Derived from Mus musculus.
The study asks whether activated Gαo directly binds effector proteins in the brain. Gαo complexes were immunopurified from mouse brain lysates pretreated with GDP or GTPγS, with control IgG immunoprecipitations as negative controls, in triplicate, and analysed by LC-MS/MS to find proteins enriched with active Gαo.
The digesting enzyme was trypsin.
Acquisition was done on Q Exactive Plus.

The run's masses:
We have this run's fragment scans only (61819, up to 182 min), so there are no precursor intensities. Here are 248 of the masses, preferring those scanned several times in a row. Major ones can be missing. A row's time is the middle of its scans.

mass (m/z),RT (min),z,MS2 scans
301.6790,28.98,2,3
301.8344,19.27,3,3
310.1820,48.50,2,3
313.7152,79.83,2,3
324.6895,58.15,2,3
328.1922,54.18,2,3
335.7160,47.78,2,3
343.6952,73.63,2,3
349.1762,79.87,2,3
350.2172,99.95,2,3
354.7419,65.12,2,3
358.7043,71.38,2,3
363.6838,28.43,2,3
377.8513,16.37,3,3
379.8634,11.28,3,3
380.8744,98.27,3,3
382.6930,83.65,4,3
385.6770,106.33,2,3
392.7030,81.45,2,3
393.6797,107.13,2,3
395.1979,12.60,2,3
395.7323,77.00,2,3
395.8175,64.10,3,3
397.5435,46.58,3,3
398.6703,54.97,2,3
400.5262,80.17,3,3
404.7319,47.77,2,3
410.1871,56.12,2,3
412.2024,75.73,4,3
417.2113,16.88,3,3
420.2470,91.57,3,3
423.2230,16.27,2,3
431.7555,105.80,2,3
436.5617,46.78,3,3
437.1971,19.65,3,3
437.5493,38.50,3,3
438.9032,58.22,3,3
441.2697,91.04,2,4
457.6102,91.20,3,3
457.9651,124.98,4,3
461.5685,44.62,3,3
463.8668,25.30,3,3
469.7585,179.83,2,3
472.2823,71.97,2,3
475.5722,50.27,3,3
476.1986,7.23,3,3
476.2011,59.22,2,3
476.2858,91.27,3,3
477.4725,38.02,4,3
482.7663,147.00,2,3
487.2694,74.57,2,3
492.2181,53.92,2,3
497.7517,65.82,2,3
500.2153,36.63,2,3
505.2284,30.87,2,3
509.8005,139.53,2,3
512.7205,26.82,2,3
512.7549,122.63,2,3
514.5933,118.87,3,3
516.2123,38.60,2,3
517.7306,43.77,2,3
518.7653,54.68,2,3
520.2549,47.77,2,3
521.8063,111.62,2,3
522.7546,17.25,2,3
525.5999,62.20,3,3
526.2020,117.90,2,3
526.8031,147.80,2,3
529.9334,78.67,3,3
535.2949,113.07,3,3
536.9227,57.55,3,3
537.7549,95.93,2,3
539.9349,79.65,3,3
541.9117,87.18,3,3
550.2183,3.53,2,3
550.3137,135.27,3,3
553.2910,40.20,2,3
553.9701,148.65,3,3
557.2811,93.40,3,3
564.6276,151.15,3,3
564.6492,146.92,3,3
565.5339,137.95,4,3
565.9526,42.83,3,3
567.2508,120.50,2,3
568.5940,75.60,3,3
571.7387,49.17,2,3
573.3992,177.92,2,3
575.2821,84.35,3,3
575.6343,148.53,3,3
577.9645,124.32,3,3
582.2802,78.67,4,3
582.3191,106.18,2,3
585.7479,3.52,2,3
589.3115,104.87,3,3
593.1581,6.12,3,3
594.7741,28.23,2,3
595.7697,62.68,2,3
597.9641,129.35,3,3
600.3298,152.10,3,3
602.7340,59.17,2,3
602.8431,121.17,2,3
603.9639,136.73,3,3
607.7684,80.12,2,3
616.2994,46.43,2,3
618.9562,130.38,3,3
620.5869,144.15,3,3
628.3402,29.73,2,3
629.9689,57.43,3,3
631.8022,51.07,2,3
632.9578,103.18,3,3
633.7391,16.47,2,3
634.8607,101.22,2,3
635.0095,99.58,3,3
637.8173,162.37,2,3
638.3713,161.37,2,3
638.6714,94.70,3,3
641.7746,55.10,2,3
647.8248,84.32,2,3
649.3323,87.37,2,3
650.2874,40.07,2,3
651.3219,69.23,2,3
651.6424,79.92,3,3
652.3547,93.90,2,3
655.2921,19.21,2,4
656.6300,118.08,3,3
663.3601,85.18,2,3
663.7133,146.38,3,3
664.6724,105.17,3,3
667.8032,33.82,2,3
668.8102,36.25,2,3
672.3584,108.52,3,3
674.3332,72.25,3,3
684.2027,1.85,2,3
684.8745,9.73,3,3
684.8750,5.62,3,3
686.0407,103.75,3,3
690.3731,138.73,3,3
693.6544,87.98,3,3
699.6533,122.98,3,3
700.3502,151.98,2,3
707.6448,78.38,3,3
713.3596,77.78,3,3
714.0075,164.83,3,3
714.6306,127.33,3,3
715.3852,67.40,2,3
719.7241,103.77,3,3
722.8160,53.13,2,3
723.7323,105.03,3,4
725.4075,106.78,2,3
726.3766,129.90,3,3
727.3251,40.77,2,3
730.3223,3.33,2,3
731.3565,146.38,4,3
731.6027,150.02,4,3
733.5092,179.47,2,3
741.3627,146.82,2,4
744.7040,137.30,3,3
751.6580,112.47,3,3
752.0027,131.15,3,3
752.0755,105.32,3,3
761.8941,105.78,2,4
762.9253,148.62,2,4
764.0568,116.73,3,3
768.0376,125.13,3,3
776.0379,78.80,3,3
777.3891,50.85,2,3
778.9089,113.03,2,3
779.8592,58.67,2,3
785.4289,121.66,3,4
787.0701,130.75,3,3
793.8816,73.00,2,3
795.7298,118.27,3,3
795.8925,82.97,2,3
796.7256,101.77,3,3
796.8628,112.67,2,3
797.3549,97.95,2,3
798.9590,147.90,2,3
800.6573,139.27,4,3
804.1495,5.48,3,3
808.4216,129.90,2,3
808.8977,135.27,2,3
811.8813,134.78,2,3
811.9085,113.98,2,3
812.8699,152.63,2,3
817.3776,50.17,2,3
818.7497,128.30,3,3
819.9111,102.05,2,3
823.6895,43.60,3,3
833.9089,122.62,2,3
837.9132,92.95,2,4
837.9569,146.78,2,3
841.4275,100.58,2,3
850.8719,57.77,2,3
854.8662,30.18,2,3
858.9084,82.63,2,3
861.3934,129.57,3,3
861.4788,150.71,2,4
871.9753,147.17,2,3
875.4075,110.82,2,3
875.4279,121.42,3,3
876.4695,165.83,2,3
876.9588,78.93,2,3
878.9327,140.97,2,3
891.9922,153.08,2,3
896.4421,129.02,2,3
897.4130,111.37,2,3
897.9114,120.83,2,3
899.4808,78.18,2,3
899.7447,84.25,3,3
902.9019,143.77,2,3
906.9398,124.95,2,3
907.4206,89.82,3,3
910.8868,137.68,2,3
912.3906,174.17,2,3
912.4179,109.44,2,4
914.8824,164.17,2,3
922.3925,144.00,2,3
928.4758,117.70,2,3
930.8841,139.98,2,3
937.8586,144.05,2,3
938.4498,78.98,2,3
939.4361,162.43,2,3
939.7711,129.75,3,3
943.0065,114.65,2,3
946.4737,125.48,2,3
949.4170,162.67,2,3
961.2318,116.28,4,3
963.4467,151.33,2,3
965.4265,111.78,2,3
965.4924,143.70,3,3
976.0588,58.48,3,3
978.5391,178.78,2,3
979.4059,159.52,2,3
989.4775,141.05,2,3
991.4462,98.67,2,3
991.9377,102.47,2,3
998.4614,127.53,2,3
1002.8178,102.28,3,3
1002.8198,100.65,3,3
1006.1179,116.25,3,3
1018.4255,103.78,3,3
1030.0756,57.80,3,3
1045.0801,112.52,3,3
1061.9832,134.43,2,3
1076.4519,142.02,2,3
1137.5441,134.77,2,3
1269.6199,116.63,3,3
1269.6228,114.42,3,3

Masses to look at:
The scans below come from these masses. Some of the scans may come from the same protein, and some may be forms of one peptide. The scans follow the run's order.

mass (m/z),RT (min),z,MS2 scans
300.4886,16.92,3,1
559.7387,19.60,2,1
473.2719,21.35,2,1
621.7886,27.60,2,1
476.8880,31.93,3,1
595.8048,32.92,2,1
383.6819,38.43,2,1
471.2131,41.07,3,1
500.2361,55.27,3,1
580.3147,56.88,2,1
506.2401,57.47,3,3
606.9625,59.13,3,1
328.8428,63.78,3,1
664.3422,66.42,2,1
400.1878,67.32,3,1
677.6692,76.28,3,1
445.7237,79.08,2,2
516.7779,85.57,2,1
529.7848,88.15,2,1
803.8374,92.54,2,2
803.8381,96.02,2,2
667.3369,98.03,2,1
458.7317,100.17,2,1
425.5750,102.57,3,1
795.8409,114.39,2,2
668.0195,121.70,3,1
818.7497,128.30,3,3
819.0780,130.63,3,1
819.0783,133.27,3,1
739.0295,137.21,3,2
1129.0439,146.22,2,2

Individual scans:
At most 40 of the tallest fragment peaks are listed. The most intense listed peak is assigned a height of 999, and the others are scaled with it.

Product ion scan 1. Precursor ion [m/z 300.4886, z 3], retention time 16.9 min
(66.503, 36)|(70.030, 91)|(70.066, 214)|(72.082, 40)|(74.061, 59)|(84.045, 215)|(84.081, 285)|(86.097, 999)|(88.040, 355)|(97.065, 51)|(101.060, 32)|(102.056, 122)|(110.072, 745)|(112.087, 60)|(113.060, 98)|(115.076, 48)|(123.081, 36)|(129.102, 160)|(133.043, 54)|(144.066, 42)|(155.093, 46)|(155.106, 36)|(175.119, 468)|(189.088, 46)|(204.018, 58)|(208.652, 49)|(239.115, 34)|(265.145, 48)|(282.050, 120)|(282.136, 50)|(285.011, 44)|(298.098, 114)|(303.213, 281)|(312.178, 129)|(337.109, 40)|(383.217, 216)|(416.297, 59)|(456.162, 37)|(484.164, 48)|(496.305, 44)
Identified fragments:
175.119: y1+ +R
303.213: y2+ +K
416.297: y3+ +L
208.652: y3++
298.098: b2+ +HC(cam)
484.164: b4+ +GE
337.109: b3-H2O+
84.045: E-H2O immonium
84.081: K-NH3 immonium
86.097: L/I immonium
102.056: E immonium
110.072: H immonium
112.087: R-NH3 immonium
133.043: C(cam) immonium
Candidates, best first:
1) HC(cam)GELKR, probability 0.80
Protein: Tumor protein D54 (Tpd52l2, Q9CYZ2), if the peptide is right

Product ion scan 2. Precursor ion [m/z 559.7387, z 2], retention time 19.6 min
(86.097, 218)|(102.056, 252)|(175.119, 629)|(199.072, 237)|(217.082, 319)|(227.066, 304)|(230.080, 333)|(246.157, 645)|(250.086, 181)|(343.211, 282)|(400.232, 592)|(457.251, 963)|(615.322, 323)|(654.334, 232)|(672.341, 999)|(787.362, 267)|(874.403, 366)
Identified fragments:
175.119: y1+ +R
246.157: y2+ +A
343.211: y3+ +P
400.232: y4+ +G
457.251: y5+ +G
615.322: y7+ +GT
672.341: y8+ +G
787.362: y9+ +D
874.403: y10+ +S
654.334: y8-H2O+
227.066: b2-H2O+
102.056: a1+
217.082: a2+
Candidates, best first:
1) EDSDGGTGGPAR, probability 0.99
Protein: Tetratricopeptide repeat protein 9B (Ttc9b, Q9D6E4)

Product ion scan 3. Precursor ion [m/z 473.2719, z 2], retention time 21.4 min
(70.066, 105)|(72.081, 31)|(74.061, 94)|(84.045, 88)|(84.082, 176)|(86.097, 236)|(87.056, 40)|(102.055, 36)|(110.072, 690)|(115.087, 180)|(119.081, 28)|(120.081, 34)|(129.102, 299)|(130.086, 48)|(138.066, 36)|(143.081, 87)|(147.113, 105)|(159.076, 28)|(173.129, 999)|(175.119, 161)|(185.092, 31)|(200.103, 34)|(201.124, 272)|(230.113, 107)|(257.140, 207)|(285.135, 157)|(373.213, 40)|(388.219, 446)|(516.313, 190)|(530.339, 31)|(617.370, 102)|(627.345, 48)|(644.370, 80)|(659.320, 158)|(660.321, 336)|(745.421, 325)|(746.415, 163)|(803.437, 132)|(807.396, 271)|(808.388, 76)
Identified fragments:
147.113: y1+ +K
388.219: y4+ +PGS
516.313: y5+ +K
644.370: y6+ +Q
745.421: y7+ +T
373.213: y7++
201.124: b2+ +SL
129.102: y1-H2O+
130.086: y1-NH3+
627.345: y6-NH3+
173.129: a2+
230.113: int. TQ
70.066: P immonium
74.061: T immonium
84.045: Q-NH3 immonium
84.082: K-NH3 immonium
86.097: L/I immonium
Candidates, best first:
1) SLTQKPGSK, probability 0.99
Protein: Regulating synaptic membrane exocytosis protein 1 (Rims1, Q99NE5)
Probable second peptide in the scan: AAGESNLKR, charge 2, m/z 473.26; its peaks: b2+ 143.081, y1+ 175.119, b3+ 200.103, y4+ 530.339, y5+ 617.370, y6+ 746.415, y7+ 803.437

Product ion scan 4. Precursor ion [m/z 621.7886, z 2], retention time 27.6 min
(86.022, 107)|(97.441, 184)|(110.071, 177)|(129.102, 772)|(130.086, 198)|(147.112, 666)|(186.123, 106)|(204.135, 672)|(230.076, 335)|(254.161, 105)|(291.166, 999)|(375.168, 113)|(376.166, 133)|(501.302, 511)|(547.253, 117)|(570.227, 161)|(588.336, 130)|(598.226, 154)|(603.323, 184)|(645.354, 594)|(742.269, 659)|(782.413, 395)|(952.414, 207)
Identified fragments:
147.112: y1+ +K
204.135: y2+ +G
291.166: y3+ +S
501.302: y5+ +PI
588.336: y6+ +S
645.354: y7+ +G
782.413: y8+ +H
230.076: b2+ +DN
598.226: b6+
742.269: b8+ +GS
952.414: b10+ +PI
129.102: y1-H2O+
130.086: y1-NH3+
186.123: y2-H2O+
570.227: a6+
110.071: H immonium
Candidates, best first:
1) DNSGSHGSPISGK, probability 0.99
Protein: Phytanoyl-CoA hydroxylase-interacting protein-like (Phyhipl, Q8BGT8)

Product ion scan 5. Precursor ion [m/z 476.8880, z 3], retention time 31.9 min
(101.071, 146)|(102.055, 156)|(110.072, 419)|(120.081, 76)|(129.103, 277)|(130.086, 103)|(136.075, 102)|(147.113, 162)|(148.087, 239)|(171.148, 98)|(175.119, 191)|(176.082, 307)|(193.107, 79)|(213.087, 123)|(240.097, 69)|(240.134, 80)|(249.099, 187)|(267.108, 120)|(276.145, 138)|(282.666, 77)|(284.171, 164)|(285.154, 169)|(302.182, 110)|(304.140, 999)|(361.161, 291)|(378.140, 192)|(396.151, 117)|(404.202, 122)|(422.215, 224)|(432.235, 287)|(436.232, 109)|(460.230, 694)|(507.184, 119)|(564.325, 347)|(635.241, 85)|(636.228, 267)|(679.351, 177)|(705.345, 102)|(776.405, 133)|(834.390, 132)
Identified fragments:
147.113: y1+ +K
564.325: y5+
282.666: y5++
679.351: y6+ +D
776.405: y7+ +P
129.103: y1-H2O+
130.086: y1-NH3+
240.097: b2-H2O+
378.140: b3-NH3+
507.184: b4-NH3+
635.241: b5-H2O+
636.228: b5-NH3+
101.071: a1+
396.151: int. EHE
102.055: E immonium
110.072: H immonium
120.081: F immonium
Candidates, best first:
1) QEHEEPDGGFRK, probability 0.90
Protein: Protein phosphatase 1 regulatory subunit 12C (Ppp1r12c, Q3UMT1)

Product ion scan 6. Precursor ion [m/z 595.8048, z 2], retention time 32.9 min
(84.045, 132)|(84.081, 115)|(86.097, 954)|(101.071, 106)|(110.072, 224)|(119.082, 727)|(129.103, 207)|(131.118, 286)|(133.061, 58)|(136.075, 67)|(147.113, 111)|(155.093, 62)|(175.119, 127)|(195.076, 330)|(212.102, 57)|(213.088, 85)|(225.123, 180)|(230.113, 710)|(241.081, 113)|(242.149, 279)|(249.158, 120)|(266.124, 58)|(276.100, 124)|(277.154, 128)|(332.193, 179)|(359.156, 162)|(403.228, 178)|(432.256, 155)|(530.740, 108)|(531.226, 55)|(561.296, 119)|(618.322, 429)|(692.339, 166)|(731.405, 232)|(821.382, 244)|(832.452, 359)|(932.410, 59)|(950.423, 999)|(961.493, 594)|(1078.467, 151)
Identified fragments:
147.113: y1+ +K
332.193: y3+ +GQ
403.228: y4+ +A
618.322: y6+ +SQ
731.405: y7+ +L
832.452: y8+ +T
961.493: y9+ +E
230.113: b2+ +TQ
359.156: b3+ +E
129.103: y1-H2O+
212.102: b2-H2O+
213.088: b2-NH3+
84.045: E-H2O immonium
84.081: K-NH3 immonium
86.097: L/I immonium
101.071: Q immonium
Candidates, best first:
1) TQETLSQAGQK, probability 0.99
Protein: Tumor protein D54 (Tpd52l2, Q9CYZ2)
Probable second peptide in the scan: IQEEMEKER, charge 2, m/z 596.29; its peaks: y1+ 175.119, b2+ 242.149, y3+ 432.256, y4+ 561.296, y5+ 692.339, y6+ 821.382, y7+ 950.423

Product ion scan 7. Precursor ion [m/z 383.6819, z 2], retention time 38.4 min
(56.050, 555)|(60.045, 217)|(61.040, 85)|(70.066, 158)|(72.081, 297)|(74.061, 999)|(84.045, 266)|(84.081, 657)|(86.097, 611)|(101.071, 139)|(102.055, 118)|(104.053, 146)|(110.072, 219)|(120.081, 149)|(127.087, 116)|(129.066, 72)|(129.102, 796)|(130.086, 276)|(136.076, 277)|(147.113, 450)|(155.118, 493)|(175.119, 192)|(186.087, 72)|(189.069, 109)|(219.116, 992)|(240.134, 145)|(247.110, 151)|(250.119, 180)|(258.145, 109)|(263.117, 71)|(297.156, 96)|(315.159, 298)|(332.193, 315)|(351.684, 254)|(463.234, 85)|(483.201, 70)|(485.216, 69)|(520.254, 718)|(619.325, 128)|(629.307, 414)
Identified fragments:
147.113: y1+ +K
332.193: y3+ +GQ
463.234: y4+ +M
520.254: y5+ +G
619.325: y6+ +V
247.110: b2+ +M(ox)V
129.102: y1-H2O+
130.086: y1-NH3+
258.145: y2-NH3+
240.134: b3-CH4SO+
219.116: a2+
351.684: precursor-CH4SO++
72.081: V immonium
84.045: Q-NH3 immonium
84.081: K-NH3 immonium
101.071: Q immonium
104.053: M immonium
Candidates, best first:
1) M(ox)VGMGQK, probability 0.99
Protein: Actin, cytoplasmic 1 (Actb, P60710) (or a close relative)

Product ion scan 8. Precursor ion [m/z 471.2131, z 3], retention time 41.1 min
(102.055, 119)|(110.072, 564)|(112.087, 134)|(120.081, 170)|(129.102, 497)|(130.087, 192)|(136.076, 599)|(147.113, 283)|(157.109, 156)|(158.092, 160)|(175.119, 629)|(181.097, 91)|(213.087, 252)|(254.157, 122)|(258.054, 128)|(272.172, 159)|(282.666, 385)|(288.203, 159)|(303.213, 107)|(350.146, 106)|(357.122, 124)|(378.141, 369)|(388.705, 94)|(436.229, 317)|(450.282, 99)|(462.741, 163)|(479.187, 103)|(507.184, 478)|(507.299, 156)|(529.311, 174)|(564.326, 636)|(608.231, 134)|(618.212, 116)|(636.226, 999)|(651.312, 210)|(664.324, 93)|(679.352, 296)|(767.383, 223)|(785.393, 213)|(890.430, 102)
Relative to scan 5, the neutral mass is about 17.02 Da lighter. The peaks in common include that scan's y1+, y5+, y5++ and y6+.
Identified fragments:
147.113: y1+ +K
303.213: y2+ +R
450.282: y3+ +F
507.299: y4+ +G
254.157: y4++
564.326: y5+ +G
282.666: y5++
679.352: y6+ +D
388.705: y7++ +P
378.141: b3+ +(pyro)-QEH
507.184: b4+ +E
636.226: b5+ +E
129.102: y1-H2O+
130.087: y1-NH3+
618.212: b5-H2O+
213.087: a2+
350.146: a3+
479.187: a4+
608.231: a5+
102.055: E immonium
110.072: H immonium
112.087: R-NH3 immonium
120.081: F immonium
Candidates, best first:
1) (pyro)-QEHEEPDGGFRK, probability 0.99
Protein: Protein phosphatase 1 regulatory subunit 12C (Ppp1r12c, Q3UMT1)

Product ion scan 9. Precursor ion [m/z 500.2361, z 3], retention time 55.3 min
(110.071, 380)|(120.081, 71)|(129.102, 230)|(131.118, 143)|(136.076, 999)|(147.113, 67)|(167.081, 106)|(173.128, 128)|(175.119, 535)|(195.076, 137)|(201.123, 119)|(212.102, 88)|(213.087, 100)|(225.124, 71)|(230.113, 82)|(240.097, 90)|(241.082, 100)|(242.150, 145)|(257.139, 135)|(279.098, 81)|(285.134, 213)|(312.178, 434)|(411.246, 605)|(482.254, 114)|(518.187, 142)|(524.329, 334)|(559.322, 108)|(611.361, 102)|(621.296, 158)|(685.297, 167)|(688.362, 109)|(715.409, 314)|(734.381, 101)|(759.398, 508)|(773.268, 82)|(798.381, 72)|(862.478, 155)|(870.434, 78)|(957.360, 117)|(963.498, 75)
Identified fragments:
175.119: y1+ +R
312.178: y2+ +H
411.246: y3+ +V
524.329: y4+ +I
611.361: y5+ +S
963.498: y9+
482.254: y9++
621.296: y11++ +YD
240.097: b2-H2O+
241.082: b2-NH3+
518.187: b4-H2O+
773.268: b7-H2O+
957.360: b9-H2O+
230.113: a2+
173.128: int. SI-CO
201.123: int. SI
279.098: int. YD
110.071: H immonium
136.076: Y immonium
Candidates, best first:
1) QEYDES(-h2o)GPSIVHR, probability 0.45
2) QEYDE(-h2o)SGPSIVHR, probability 0.40
Protein: Actin, cytoplasmic 1 (Actb, P60710) (or a close relative)

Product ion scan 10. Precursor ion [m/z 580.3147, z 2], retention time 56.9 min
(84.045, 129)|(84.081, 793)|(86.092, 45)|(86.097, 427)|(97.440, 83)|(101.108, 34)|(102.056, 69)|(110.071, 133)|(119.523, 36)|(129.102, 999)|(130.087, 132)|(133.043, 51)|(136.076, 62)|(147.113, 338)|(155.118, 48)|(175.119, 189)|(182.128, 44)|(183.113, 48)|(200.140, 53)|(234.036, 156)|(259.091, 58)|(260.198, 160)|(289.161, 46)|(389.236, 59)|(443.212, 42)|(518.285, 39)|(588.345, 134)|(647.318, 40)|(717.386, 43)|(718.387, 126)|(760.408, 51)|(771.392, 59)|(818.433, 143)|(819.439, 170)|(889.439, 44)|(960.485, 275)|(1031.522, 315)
Identified fragments:
147.113: y1+ +K
260.198: y2+ +L
389.236: y3+ +E
518.285: y4+ +E
647.318: y5+ +E
760.408: y6+ +L
889.439: y7+ +E
960.485: y8+ +A
1031.522: y9+ +A
200.140: b2+ +KA
771.392: b7+
129.102: y1-H2O+
130.087: y1-NH3+
182.128: b2-H2O+
183.113: b2-NH3+
101.108: a1+
443.212: int. AELE
84.045: E-H2O immonium
84.081: K-NH3 immonium
86.097: L/I immonium
102.056: E immonium
Candidates, best first:
1) KAAELEEELK, probability 0.99
Protein: Protein phosphatase 1 regulatory subunit 12C (Ppp1r12c, Q3UMT1)

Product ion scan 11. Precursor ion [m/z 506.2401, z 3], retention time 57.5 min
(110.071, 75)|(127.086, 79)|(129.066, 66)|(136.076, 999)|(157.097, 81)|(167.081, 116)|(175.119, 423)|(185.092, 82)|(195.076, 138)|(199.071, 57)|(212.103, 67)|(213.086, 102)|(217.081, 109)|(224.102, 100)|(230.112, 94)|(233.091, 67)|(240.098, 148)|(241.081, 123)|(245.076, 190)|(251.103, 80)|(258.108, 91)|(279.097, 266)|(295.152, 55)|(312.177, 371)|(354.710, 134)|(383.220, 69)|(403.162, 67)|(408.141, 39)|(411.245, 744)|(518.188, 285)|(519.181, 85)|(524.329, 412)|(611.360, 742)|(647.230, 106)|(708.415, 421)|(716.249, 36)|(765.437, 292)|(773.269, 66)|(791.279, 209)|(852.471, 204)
Identified fragments:
175.119: y1+ +R
312.177: y2+ +H
411.245: y3+ +V
524.329: y4+ +I
611.360: y5+ +S
708.415: y6+ +P
354.710: y6++
765.437: y7+ +G
383.220: y7++
852.471: y8+ +S
258.108: b2+ +QE
295.152: y2-NH3+
240.098: b2-H2O+
241.081: b2-NH3+
403.162: b3-H2O+
518.188: b4-H2O+
647.230: b5-H2O+
791.279: b7-H2O+
230.112: a2+
157.097: int. PS-CO
167.081: int. PS-H2O
185.092: int. PS
199.071: int. ES-H2O
217.081: int. ES
245.076: int. DE
251.103: int. YD-CO
279.097: int. YD
408.141: int. EYD
110.071: H immonium
136.076: Y immonium
Candidates, best first:
1) QEYDESGPSIVHR, probability 0.99
Protein: Actin, cytoplasmic 1 (Actb, P60710) (or a close relative)

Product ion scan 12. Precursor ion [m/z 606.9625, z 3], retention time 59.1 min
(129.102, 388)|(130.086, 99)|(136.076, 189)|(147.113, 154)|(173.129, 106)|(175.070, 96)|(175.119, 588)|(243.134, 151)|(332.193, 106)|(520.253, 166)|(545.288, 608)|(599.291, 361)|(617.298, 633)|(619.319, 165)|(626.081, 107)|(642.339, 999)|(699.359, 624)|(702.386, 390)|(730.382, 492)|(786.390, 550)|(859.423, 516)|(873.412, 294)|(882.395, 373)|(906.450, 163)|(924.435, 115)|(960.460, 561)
Identified fragments:
175.119: y1+ +R
545.288: y4+ +PC(cam)I
642.339: y5+ +P
699.359: y6+ +G
786.390: y7+ +S
873.412: y8+ +S
960.460: y9+ +S
617.298: b6+
730.382: b7+ +L
859.423: b8+ +E
599.291: b6-H2O+
702.386: a7+
175.070: int. SS
243.134: int. LE
Candidates, best first:
1) RASQSSLESSSGPPC(cam)IR, probability 0.99
Protein: Regulating synaptic membrane exocytosis protein 1 (Rims1, Q99NE5)

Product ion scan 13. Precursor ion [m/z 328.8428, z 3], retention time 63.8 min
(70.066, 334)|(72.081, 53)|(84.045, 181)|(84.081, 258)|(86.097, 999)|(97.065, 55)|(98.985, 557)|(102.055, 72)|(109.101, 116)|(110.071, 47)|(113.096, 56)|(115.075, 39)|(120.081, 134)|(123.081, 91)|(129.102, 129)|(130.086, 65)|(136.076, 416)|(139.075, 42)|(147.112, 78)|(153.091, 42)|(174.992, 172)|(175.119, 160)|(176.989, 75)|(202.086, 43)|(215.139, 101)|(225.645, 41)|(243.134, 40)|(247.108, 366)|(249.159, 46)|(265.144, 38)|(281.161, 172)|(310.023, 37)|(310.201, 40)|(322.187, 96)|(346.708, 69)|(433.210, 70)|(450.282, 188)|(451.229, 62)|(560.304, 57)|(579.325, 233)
Identified fragments:
147.112: y1+ +K
450.282: y3+ +FR
225.645: y3++
579.325: y4+ +E
346.708: y5++ +L
129.102: y1-H2O+
130.086: y1-NH3+
281.161: y4-H2O++
102.055: a1+
215.139: int. LE-CO
243.134: int. LE
84.045: E-H2O immonium
84.081: K-NH3 immonium
86.097: L/I immonium
120.081: F immonium
136.076: Y immonium
Candidates, best first:
1) EYLEFRK, probability 0.95
Protein: Protein NipSnap homolog 1 (Nipsnap1, O55125)

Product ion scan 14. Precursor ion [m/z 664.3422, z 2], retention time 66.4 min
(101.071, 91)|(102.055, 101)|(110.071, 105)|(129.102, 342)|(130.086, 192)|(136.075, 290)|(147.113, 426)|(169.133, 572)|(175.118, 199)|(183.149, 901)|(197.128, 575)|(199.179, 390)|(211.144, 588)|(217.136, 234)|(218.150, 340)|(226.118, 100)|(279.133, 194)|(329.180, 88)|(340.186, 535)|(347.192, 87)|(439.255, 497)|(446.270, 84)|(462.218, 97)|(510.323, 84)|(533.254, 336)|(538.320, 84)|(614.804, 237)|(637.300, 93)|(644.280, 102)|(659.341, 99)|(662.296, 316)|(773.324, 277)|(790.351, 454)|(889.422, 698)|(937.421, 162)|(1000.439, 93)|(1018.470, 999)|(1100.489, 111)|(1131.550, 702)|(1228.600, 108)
Identified fragments:
147.113: y1+ +K
218.150: y2+ +A
347.192: y3+ +E
462.218: y4+ +D
533.254: y5+ +A
662.296: y6+ +E
790.351: y7+ +Q
889.422: y8+ +V
1018.470: y9+ +E
1131.550: y10+ +L
1228.600: y11+ +P
614.804: y11++
197.128: b2+ +VP
439.255: b4+ +LE
538.320: b5+ +V
129.102: y1-H2O+
130.086: y1-NH3+
329.180: y3-H2O+
644.280: y6-H2O+
773.324: y7-NH3+
169.133: a2+
183.149: int. PL-CO
211.144: int. PL
340.186: int. PLE
101.071: Q immonium
102.055: E immonium
Candidates, best first:
1) VPLEVQEADEAK, probability 0.99
Protein: Valine--tRNA ligase (Vars1, Q9Z1Q9)

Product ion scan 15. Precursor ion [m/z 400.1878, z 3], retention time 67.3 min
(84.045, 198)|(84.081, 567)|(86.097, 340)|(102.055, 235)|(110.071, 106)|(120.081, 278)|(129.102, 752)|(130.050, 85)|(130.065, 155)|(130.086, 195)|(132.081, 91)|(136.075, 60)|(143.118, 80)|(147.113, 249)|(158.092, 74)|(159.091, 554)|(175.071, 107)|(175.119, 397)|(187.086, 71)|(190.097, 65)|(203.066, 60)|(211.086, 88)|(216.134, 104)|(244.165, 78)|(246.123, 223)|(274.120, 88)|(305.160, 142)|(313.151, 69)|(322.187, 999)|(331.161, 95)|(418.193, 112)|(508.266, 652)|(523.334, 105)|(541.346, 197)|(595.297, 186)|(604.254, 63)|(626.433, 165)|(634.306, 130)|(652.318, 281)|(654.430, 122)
Identified fragments:
175.119: y1+ +R
322.187: y2+ +F
508.266: y3+ +W
595.297: y4+ +S
652.318: y5+ +G
216.134: b2+ +SK
331.161: b3+ +D
418.193: b4+ +S
274.120: b5++ +E
604.254: b6+ +G
158.092: y1-NH3+
305.160: y2-NH3+
246.123: y3-NH3++
634.306: y5-H2O+
313.151: b3-H2O+
175.071: int. DS-CO
203.066: int. DS
84.045: E-H2O immonium
84.081: K-NH3 immonium
102.055: E immonium
120.081: F immonium
159.091: W immonium
Candidates, best first:
1) SKDSEGSWFR, probability 0.98
Protein: Protein NipSnap homolog 1 (Nipsnap1, O55125)

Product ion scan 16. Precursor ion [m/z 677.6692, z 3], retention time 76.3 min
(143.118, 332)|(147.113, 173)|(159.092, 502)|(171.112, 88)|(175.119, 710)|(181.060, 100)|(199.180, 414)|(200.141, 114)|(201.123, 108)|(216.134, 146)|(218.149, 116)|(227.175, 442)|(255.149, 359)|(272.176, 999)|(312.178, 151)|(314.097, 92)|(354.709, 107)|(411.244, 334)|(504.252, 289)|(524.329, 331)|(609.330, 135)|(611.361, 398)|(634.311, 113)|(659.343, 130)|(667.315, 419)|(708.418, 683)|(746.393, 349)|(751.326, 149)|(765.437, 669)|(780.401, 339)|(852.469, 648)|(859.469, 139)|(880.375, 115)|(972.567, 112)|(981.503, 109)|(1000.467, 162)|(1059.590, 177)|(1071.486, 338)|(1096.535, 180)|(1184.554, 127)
Relative to scan 11, this peptide measures about 514.29 Da heavier. Recurring here: that scan's y2+, y3+, y4+, y5+, y6+, y6++, y7+ and y8+.
Identified fragments:
175.119: y1+ +R
312.178: y2+ +H
411.244: y3+ +V
524.329: y4+ +I
611.361: y5+ +S
708.418: y6+ +P
354.709: y6++
765.437: y7+ +G
852.469: y8+ +S
981.503: y9+ +E
1096.535: y10+ +D
272.176: a2+
201.123: int. IS
216.134: int. SK
159.092: W immonium
Candidates, best first:
1) WISKQEYDESGPSIVHR, probability 0.99
Protein: Actin, cytoplasmic 1 (Actb, P60710) (or a close relative)

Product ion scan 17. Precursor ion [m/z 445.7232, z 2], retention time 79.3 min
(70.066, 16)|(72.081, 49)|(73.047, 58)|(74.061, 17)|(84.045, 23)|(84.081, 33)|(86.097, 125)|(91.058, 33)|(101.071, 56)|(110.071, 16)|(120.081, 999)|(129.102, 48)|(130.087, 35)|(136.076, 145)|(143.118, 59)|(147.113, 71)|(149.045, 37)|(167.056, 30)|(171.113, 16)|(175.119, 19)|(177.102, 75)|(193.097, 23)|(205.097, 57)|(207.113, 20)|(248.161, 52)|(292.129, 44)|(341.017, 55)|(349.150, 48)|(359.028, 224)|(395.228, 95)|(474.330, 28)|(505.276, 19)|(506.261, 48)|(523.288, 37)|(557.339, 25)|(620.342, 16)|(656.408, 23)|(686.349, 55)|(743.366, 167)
Identified fragments:
147.113: y1+ +K
248.161: y2+ +T
395.228: y3+ +F
523.288: y4+ +Q
686.349: y5+ +Y
743.366: y6+ +G
205.097: b2+ +FG
129.102: y1-H2O+
130.087: y1-NH3+
505.276: y4-H2O+
506.261: y4-NH3+
177.102: a2+
292.129: int. YQ
349.150: int. GYQ
74.061: T immonium
84.045: Q-NH3 immonium
84.081: K-NH3 immonium
101.071: Q immonium
120.081: F immonium
136.076: Y immonium
Candidates, best first:
1) FGYQFTK, probability 0.99
Protein: Tropomodulin-2 (Tmod2, Q9JKK7)

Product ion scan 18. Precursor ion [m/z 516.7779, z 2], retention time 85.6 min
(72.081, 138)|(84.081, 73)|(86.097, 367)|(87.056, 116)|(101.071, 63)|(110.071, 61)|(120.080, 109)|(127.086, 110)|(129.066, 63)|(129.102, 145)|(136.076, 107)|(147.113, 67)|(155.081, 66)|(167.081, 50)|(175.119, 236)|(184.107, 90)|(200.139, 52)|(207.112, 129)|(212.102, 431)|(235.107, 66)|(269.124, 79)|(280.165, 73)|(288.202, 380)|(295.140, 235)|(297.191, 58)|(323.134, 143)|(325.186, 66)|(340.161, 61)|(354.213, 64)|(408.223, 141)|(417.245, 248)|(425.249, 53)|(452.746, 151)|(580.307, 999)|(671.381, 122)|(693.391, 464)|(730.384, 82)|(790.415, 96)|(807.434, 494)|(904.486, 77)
Identified fragments:
175.119: y1+ +R
288.202: y2+ +L
417.245: y3+ +E
580.307: y4+ +Y
693.391: y5+ +I
807.434: y6+ +N
904.486: y7+ +P
452.746: y7++
129.066: b2+ +AG
340.161: b4+ +PN
790.415: y6-NH3+
323.134: b4-NH3+
101.071: a2+
127.086: int. GP-CO
155.081: int. GP
184.107: int. PN-CO
212.102: int. PN
269.124: int. GPN
325.186: int. PNI
86.097: L/I immonium
87.056: N immonium
136.076: Y immonium
Candidates, best first:
1) AGPNIYELR, probability 0.99
Protein: Protein NipSnap homolog 1 (Nipsnap1, O55125)

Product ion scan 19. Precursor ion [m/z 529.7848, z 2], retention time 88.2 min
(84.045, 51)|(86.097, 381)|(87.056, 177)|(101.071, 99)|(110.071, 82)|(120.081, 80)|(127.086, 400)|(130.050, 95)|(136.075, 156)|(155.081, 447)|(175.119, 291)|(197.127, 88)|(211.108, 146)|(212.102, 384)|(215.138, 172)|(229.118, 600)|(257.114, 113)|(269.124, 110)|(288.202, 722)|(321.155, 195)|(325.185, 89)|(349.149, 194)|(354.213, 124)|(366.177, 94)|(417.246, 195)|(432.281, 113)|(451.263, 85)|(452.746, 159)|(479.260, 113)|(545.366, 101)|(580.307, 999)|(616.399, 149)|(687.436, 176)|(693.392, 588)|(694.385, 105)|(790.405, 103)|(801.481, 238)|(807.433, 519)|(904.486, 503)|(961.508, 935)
Identified fragments:
175.119: y1+ +R
288.202: y2+ +L
417.246: y3+ +E
580.307: y4+ +Y
693.392: y5+ +I
807.433: y6+ +N
904.486: y7+ +P
452.746: y7++
961.508: y8+ +G
155.081: b2+ +PG
366.177: b4+ +PN
479.260: b5+ +I
790.405: y6-NH3+
349.149: b4-NH3+
127.086: a2+
451.263: a5+
212.102: int. PN
269.124: int. GPN
325.185: int. PNI
84.045: E-H2O immonium
86.097: L/I immonium
87.056: N immonium
136.075: Y immonium
Candidates, best first:
1) PGPNIYELR, probability 0.90

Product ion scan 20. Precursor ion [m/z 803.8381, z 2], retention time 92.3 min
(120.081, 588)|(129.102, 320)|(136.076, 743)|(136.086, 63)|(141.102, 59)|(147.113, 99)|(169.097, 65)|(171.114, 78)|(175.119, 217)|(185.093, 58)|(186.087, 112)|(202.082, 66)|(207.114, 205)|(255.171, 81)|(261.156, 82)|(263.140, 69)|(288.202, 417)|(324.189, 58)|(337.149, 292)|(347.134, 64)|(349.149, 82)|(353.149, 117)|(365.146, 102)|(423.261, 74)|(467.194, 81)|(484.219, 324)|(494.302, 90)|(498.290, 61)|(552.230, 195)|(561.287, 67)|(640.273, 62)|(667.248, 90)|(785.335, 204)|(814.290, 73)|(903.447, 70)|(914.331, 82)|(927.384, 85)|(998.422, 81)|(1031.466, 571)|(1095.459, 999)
Identified fragments:
147.113: y1+ +K
261.156: y2+ +N
552.230: y4+ +C(cam)M
667.248: y5+ +D
814.290: y6+ +M(ox)
927.384: y7+ +L
998.422: y8+ +A
1095.459: y9+ +P
349.149: b4+
129.102: y1-H2O+
1031.466: y9-CH4SO+
207.114: a2+
141.102: int. PA-CO
169.097: int. PA
202.082: int. SGG
365.146: int. SGGY
120.081: F immonium
136.076: Y immonium
Candidates, best first:
1) FSGGYPALM(ox)DC(cam)MNK, probability 0.99
Protein: Protein NipSnap homolog 1 (Nipsnap1, O55125)

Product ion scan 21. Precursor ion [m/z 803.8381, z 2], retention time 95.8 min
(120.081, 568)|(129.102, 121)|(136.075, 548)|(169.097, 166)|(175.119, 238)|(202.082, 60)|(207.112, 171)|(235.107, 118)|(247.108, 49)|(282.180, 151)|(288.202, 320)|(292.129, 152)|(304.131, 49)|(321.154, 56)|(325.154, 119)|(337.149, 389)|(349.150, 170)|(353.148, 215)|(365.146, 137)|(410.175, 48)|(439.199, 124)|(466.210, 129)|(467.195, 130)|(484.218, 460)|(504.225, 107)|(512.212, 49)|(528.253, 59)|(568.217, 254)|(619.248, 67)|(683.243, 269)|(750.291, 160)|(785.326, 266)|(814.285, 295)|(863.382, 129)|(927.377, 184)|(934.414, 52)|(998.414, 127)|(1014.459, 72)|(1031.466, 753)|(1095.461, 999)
Same precursor as scan 20, but 4 min later. A modification may sit on another residue here, which would move the fragments between the two sites. Shared peaks include that scan's b4+, y6+, y7+, y8+ and y9+.
Identified fragments:
568.217: y4+
683.243: y5+ +D
814.285: y6+ +M
927.377: y7+ +L
998.414: y8+ +A
1095.461: y9+ +P
235.107: b2+ +FS
292.129: b3+ +G
349.150: b4+ +G
512.212: b5+ +Y
129.102: y1-H2O+
504.225: y4-CH4SO+
619.248: y5-CH4SO+
750.291: y6-CH4SO+
934.414: y8-CH4SO+
1031.466: y9-CH4SO+
207.112: a2+
321.154: a4+
484.218: a5+
169.097: int. PA
202.082: int. SGG
282.180: int. PAL
365.146: int. SGGY
120.081: F immonium
136.075: Y immonium
Candidates, best first:
1) FSGGYPALMDC(cam)M(ox)NK, probability 0.99
Protein: Protein NipSnap homolog 1 (Nipsnap1, O55125)

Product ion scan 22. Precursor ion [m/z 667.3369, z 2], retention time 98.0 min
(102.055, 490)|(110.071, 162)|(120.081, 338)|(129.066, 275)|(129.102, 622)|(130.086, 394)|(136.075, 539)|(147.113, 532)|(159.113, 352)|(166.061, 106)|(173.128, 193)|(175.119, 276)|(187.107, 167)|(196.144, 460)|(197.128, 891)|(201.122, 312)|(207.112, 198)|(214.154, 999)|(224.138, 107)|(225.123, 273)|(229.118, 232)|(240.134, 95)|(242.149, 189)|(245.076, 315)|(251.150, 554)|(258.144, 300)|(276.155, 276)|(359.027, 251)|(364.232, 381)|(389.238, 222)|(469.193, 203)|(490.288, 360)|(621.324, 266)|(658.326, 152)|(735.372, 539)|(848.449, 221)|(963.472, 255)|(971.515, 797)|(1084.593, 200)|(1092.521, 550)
Identified fragments:
147.113: y1+ +K
276.155: y2+ +E
389.238: y3+ +L
490.288: y4+ +T
621.324: y5+ +M
735.372: y6+ +N
848.449: y7+ +L
963.472: y8+ +D
1092.521: y9+ +E
242.149: b2+ +QI
129.102: y1-H2O+
130.086: y1-NH3+
258.144: y2-H2O+
224.138: b2-H2O+
225.123: b2-NH3+
469.193: b4-NH3+
214.154: a2+
658.326: precursor-H2O++
201.122: int. DL-CO
229.118: int. DL
245.076: int. ED
102.055: E immonium
Candidates, best first:
1) QIEDLNMTLEK, probability 0.99
Protein: Cytospin-A (Specc1l, Q2KN98)

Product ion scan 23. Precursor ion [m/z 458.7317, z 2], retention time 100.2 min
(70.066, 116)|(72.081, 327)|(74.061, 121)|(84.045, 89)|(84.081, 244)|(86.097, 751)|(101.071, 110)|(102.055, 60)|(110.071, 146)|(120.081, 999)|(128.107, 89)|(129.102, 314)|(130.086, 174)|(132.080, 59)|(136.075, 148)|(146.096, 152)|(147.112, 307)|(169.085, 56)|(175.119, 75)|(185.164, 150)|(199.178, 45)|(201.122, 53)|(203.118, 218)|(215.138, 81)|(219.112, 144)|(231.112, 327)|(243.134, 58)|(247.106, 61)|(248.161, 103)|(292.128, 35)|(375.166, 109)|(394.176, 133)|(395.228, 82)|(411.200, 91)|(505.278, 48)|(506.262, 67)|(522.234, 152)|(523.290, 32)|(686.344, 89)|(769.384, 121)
Compared with scan 17, this peptide measures about 26.02 Da heavier. The peaks in common include that scan's y1+, y2+, y3+, y4+ and y5+. Moved by the same mass: scan 17's b2+ to 231.112.
Identified fragments:
147.112: y1+ +K
248.161: y2+ +T
395.228: y3+ +F
523.290: y4+ +Q
686.344: y5+ +Y
231.112: b2+ +(+26)-FG
394.176: b3+ +Y
522.234: b4+ +Q
129.102: y1-H2O+
130.086: y1-NH3+
505.278: y4-H2O+
506.262: y4-NH3+
146.096: a1+
203.118: a2+
292.128: int. YQ
74.061: T immonium
84.045: Q-NH3 immonium
84.081: K-NH3 immonium
101.071: Q immonium
120.081: F immonium
136.075: Y immonium
Candidates, best first:
1) (+26)-FGYQFTK, probability 0.80
Protein: Tropomodulin-2 (Tmod2, Q9JKK7), if the peptide is right

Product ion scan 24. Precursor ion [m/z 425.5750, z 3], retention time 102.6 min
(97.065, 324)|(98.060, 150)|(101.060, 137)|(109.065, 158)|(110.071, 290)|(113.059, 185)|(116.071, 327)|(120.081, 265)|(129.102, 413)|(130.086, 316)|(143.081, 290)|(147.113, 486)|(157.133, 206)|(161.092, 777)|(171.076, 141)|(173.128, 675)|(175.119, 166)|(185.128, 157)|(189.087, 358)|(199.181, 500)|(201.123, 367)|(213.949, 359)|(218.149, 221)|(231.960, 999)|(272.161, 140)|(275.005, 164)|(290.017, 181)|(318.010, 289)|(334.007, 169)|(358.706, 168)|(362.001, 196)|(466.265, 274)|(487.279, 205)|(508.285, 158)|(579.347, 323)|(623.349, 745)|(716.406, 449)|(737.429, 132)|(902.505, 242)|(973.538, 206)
Identified fragments:
147.113: y1+ +K
218.149: y2+ +A
466.265: y4+ +FT
579.347: y5+ +L
716.406: y6+ +H
358.706: y6++
902.505: y8+ +SV
973.538: y9+ +A
487.279: y9++
189.087: b2+ +TS
129.102: y1-H2O+
130.086: y1-NH3+
201.123: y2-NH3+
171.076: b2-H2O+
161.092: a2+
157.133: int. LA-CO
185.128: int. LA
272.161: int. SLA
110.071: H immonium
120.081: F immonium
Candidates, best first:
1) TSLASVHLFTAK, probability 0.99
Protein: Vacuolar protein sorting-associated protein 51 homolog (Vps51, Q3UVL4)

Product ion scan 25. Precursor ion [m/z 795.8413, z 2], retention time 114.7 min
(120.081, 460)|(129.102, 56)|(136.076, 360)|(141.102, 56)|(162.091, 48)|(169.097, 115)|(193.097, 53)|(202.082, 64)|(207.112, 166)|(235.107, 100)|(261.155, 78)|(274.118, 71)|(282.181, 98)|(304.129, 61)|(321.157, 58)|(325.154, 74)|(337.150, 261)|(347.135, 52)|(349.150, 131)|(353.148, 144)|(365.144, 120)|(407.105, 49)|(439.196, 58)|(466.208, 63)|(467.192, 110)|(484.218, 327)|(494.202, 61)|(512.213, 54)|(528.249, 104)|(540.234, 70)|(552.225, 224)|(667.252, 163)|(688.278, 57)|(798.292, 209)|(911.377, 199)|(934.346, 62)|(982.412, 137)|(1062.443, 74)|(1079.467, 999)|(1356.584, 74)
Relative to scan 20, the neutral mass is about 15.99 Da lighter. Recurring here: that scan's b4+, y2+, y4+ and y5+. Moved by the same mass: scan 20's y6+ to 798.292, y7+ to 911.377, y8+ to 982.412, y9+ to 1079.467.
Identified fragments:
261.155: y2+ +NK
552.225: y4+ +C(cam)M
667.252: y5+ +D
798.292: y6+ +M
911.377: y7+ +L
982.412: y8+ +A
1079.467: y9+ +P
540.234: y9++
235.107: b2+ +FS
349.150: b4+ +GG
512.213: b5+ +Y
129.102: y1-H2O+
1062.443: y9-NH3+
274.118: b3-H2O+
494.202: b5-H2O+
207.112: a2+
321.157: a4+
484.218: a5+
141.102: int. PA-CO
169.097: int. PA
202.082: int. SGG
282.181: int. PAL
365.144: int. SGGY
407.105: int. MDC(cam)
528.249: int. PALMD
688.278: int. PALMDC(cam)
120.081: F immonium
136.076: Y immonium
Candidates, best first:
1) FSGGYPALMDC(cam)MNK, probability 0.99
Protein: Protein NipSnap homolog 1 (Nipsnap1, O55125)

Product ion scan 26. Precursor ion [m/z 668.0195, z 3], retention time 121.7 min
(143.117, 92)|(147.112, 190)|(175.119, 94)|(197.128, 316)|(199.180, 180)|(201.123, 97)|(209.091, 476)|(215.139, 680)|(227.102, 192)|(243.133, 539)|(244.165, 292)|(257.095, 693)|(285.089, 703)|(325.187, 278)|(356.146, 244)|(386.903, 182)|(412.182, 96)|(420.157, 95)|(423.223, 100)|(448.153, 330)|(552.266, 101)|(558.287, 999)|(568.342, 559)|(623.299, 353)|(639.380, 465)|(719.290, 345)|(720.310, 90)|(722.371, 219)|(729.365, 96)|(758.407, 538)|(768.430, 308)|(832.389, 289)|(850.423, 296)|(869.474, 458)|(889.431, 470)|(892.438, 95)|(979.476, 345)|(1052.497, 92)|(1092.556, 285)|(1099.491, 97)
Identified fragments:
147.112: y1+ +K
244.165: y2+ +P
568.342: y5+ +PLN
639.380: y6+ +A
768.430: y7+ +E
869.474: y8+ +T
558.287: b10-H2O++
143.117: a2+
325.187: int. PLN
356.146: int. PEE
Candidates, best first:
1) VAPEEHPM(ox)LLTEAPLNPK, probability 0.90
Protein: a variant or close relative of Actin, cytoplasmic 1 (Actb, P60710)

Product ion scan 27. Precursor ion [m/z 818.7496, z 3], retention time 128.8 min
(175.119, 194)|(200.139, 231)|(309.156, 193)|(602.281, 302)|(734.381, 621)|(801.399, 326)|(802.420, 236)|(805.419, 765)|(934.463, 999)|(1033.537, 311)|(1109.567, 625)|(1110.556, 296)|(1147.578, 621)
Identified fragments:
734.381: y6+
805.419: y7+ +A
934.463: y8+ +E
1033.537: y9+ +V
1147.578: y10+ +N
200.139: b2+ +AK
801.399: b7+
1109.567: b10+ +PPN
309.156: int. PPN
602.281: int. PVFEE
Candidates, best first:
1) AKPVFEEPPNPTNVEASLQQMK, probability 0.90
Protein: Tropomodulin-2 (Tmod2, Q9JKK7)

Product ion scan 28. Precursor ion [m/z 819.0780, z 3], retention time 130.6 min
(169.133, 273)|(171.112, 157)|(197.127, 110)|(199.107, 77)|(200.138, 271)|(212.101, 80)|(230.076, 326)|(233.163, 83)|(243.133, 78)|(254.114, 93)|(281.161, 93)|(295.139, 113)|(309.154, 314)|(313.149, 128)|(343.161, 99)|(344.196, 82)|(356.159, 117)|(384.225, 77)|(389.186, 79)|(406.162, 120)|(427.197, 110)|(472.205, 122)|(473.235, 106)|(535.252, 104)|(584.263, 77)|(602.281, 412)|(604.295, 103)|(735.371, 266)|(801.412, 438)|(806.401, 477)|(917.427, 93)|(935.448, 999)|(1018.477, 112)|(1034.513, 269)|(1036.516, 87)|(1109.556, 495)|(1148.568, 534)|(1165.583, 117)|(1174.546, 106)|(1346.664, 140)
Compared with scan 27, this peptide measures about 0.99 Da heavier. Shared peaks include that scan's b2+, b7+ and b10+. Moved by the same mass: that scan's y6+ to 735.371, y7+ to 806.401, y8+ to 935.448, y9+ to 1034.513, y10+ to 1148.568.
Identified fragments:
535.252: y4+
735.371: y6+ +SL
806.401: y7+ +A
935.448: y8+ +E
1034.513: y9+ +V
1148.568: y10+ +N
1346.664: y12+ +PT
200.138: b2+ +AK
801.412: b7+
1109.556: b10+ +PPN
389.186: y3-NH3+
917.427: y8-H2O+
169.133: int. PV-CO
171.112: int. PT-CO
197.127: int. PV
199.107: int. PT
212.101: int. PN
243.133: int. LQ(deam)
295.139: int. NPT-H2O
309.154: int. PPN
313.149: int. NPT
343.161: int. NVE
344.196: int. PVF
406.162: int. FEE
473.235: int. PVFE
602.281: int. PVFEE
Candidates, best first:
1) AKPVFEEPPNPTNVEASLQ(deam)QMK, probability 0.50
2) AKPVFEEPPNPTNVEASLQQ(deam)MK, probability 0.35
Protein: Tropomodulin-2 (Tmod2, Q9JKK7)

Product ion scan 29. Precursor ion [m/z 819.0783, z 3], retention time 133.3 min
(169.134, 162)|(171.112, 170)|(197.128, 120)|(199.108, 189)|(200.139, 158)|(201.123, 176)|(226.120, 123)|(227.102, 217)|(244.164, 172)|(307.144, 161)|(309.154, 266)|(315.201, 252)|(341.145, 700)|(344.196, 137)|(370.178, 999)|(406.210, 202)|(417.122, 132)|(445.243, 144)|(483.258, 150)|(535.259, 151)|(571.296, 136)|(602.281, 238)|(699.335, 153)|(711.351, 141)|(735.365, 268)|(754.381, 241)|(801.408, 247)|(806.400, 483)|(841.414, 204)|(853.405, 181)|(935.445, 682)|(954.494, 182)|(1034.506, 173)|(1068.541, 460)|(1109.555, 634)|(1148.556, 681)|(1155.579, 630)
Relative to scan 27, this peptide measures about 0.99 Da heavier. Recurring here: that scan's b2+, b7+ and b10+. Shifted by that mass: that scan's y6+ to 735.365, y7+ to 806.400, y8+ to 935.445, y9+ to 1034.506, y10+ to 1148.556.
Identified fragments:
406.210: y3+ +QMK
735.365: y6+ +SLQ(deam)
806.400: y7+ +A
935.445: y8+ +E
1034.506: y9+ +V
1148.556: y10+ +N
200.139: b2+ +AK
801.408: b7+
1109.555: b10+ +PPN
711.351: b13++ +PTN
309.154: int. PPN
344.196: int. PVF
602.281: int. PVFEE
699.335: int. PVFEEP
Candidates, best first:
1) AKPVFEEPPNPTNVEASLQ(deam)QMK, probability 0.85
Protein: Tropomodulin-2 (Tmod2, Q9JKK7)

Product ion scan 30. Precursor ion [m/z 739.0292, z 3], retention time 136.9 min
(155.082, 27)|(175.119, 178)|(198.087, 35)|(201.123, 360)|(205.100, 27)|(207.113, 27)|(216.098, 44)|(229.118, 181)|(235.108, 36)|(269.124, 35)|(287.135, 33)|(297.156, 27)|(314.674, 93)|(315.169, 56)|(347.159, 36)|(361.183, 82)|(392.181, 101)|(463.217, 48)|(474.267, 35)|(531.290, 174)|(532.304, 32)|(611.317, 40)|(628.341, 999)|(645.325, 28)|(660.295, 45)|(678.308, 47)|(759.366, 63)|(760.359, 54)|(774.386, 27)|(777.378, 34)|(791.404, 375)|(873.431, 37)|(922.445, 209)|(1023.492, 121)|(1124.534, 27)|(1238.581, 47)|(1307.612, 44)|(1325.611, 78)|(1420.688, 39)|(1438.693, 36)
Identified fragments:
175.119: y1+ +R
361.183: y3+ +AD
474.267: y4+ +I
531.290: y5+ +G
628.341: y6+ +P
314.674: y6++
791.404: y7+ +Y
922.445: y8+ +M
1023.492: y9+ +T
1124.534: y10+ +T
1238.581: y12+ +GG
1325.611: y13+ +S
1438.693: y14+ +L
229.118: b2+ +DL
392.181: b3+ +Y
463.217: b4+ +A
678.308: b6+ +NT
777.378: b7+ +V
611.317: y6-NH3+
1307.612: y13-H2O+
1420.688: y14-H2O+
660.295: b6-H2O+
759.366: b7-H2O+
873.431: b8-NH3+
201.123: a2+
155.082: int. PG
198.087: int. NT-H2O
207.113: int. YA-CO
216.098: int. NT
235.108: int. YA
269.124: int. ANT-H2O
287.135: int. ANT
Candidates, best first:
1) DLYANTVLSGGTTMYPGIADR, probability 0.50
2) DLYANTVLSGGTTMYPGLADR, probability 0.50
Protein: Actin, cytoplasmic 1 (Actb, P60710) (or a close relative)

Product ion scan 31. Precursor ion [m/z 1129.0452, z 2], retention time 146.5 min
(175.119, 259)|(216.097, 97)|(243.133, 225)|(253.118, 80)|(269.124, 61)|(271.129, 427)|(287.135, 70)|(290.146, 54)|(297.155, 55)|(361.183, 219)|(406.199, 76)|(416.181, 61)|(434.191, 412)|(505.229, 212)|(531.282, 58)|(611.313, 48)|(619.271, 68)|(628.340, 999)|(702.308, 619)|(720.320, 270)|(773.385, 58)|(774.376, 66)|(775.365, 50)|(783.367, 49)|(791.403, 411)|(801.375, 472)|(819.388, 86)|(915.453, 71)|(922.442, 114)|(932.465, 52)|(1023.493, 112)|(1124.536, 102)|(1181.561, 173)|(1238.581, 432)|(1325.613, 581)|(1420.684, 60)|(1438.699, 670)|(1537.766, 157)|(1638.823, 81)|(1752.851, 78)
Identified fragments:
175.119: y1+ +R
290.146: y2+ +D
361.183: y3+ +A
531.282: y5+ +GI
628.340: y6+ +P
791.403: y7+ +Y
922.442: y8+ +M
1023.493: y9+ +T
1124.536: y10+ +T
1181.561: y11+ +G
1238.581: y12+ +G
1325.613: y13+ +S
1438.699: y14+ +L
1537.766: y15+ +V
1638.823: y16+ +T
1752.851: y17+ +N
271.129: b2+ +(ac)-DL
434.191: b3+ +Y
505.229: b4+ +A
619.271: b5+ +N
720.320: b6+ +T
819.388: b7+ +V
932.465: b8+ +L
611.313: y6-NH3+
774.376: y7-NH3+
1420.684: y14-H2O+
253.118: b2-H2O+
416.181: b3-H2O+
702.308: b6-H2O+
801.375: b7-H2O+
915.453: b8-NH3+
243.133: a2+
406.199: a3+
216.097: int. NT
269.124: int. ANT-H2O
287.135: int. ANT
Candidates, best first:
1) (ac)-DLYANTVLSGGTTMYPGIADR, probability 0.45
2) (ac)-DLYANTVLSGGTTMYPGLADR, probability 0.45
Protein: Actin, cytoplasmic 1 (Actb, P60710) (or a close relative)

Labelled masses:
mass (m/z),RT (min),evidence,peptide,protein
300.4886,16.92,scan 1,HC(cam)GELKR (uncertain),"Tpd52l2, if the peptide is right"
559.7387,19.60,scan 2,EDSDGGTGGPAR,Ttc9b
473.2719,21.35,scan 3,SLTQKPGSK,Rims1
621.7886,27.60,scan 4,DNSGSHGSPISGK,Phyhipl
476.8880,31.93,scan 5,QEHEEPDGGFRK,Ppp1r12c
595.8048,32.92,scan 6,TQETLSQAGQK,Tpd52l2
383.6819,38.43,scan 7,M(ox)VGMGQK,Actb (or a close relative)
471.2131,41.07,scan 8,(pyro)-QEHEEPDGGFRK,Ppp1r12c
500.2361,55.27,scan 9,QEYDES(-h2o)GPSIVHR (site uncertain),Actb (or a close relative)
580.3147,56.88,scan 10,KAAELEEELK,Ppp1r12c
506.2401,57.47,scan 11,QEYDESGPSIVHR,Actb (or a close relative)
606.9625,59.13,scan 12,RASQSSLESSSGPPC(cam)IR,Rims1
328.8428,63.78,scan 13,EYLEFRK,Nipsnap1
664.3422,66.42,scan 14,VPLEVQEADEAK,Vars1
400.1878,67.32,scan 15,SKDSEGSWFR,Nipsnap1
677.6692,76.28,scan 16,WISKQEYDESGPSIVHR,Actb (or a close relative)
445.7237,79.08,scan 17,FGYQFTK,Tmod2
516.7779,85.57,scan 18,AGPNIYELR,Nipsnap1
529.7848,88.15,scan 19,PGPNIYELR,-
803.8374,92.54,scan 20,FSGGYPALM(ox)DC(cam)MNK,Nipsnap1
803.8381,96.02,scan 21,FSGGYPALMDC(cam)M(ox)NK,Nipsnap1
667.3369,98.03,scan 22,QIEDLNMTLEK,Specc1l
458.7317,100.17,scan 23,(+26)-FGYQFTK (uncertain),"Tmod2, if the peptide is right"
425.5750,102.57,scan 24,TSLASVHLFTAK,Vps51
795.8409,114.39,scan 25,FSGGYPALMDC(cam)MNK,Nipsnap1
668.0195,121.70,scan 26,VAPEEHPM(ox)LLTEAPLNPK,a variant or close relative of Actb
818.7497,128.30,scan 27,AKPVFEEPPNPTNVEASLQQMK,Tmod2
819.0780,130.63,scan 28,AKPVFEEPPNPTNVEASLQ(deam)QMK (site uncertain),Tmod2
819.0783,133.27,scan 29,AKPVFEEPPNPTNVEASLQ(deam)QMK,Tmod2
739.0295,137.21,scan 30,DLYANTVLSGGTTMYPGIADR (I or L uncertain),Actb (or a close relative)
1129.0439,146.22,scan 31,(ac)-DLYANTVLSGGTTMYPGIADR (I or L uncertain),Actb (or a close relative)

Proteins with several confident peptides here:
- Scans 3 and 12: 2 peptides of Regulating synaptic membrane exocytosis protein 1 (Rims1, Q99NE5). These scans cover residues 1333-1341 and 1446-1462 of its 1463 residues.
- Scans 5, 8 and 10: 2 peptides of Protein phosphatase 1 regulatory subunit 12C (Ppp1r12c, Q3UMT1). These scans cover residues 674-685 and 745-754 of its 782 residues.
- Scans 7, 9, 11, 16, 26, 30 and 31: 5 peptides of Actin, cytoplasmic 1 (Actb, P60710) or of its close relatives.
- Scans 13, 15, 18, 20, 21 and 25: 4 peptides of Protein NipSnap homolog 1 (Nipsnap1, O55125). These scans cover residues 36-45, 128-141, 147-153 and 180-188 of its 284 residues.
- Scans 17, 27, 28 and 29: 2 peptides of Tropomodulin-2 (Tmod2, Q9JKK7). These scans cover residues 172-193 and 317-323 of its 351 residues. Scan 23 may belong here too.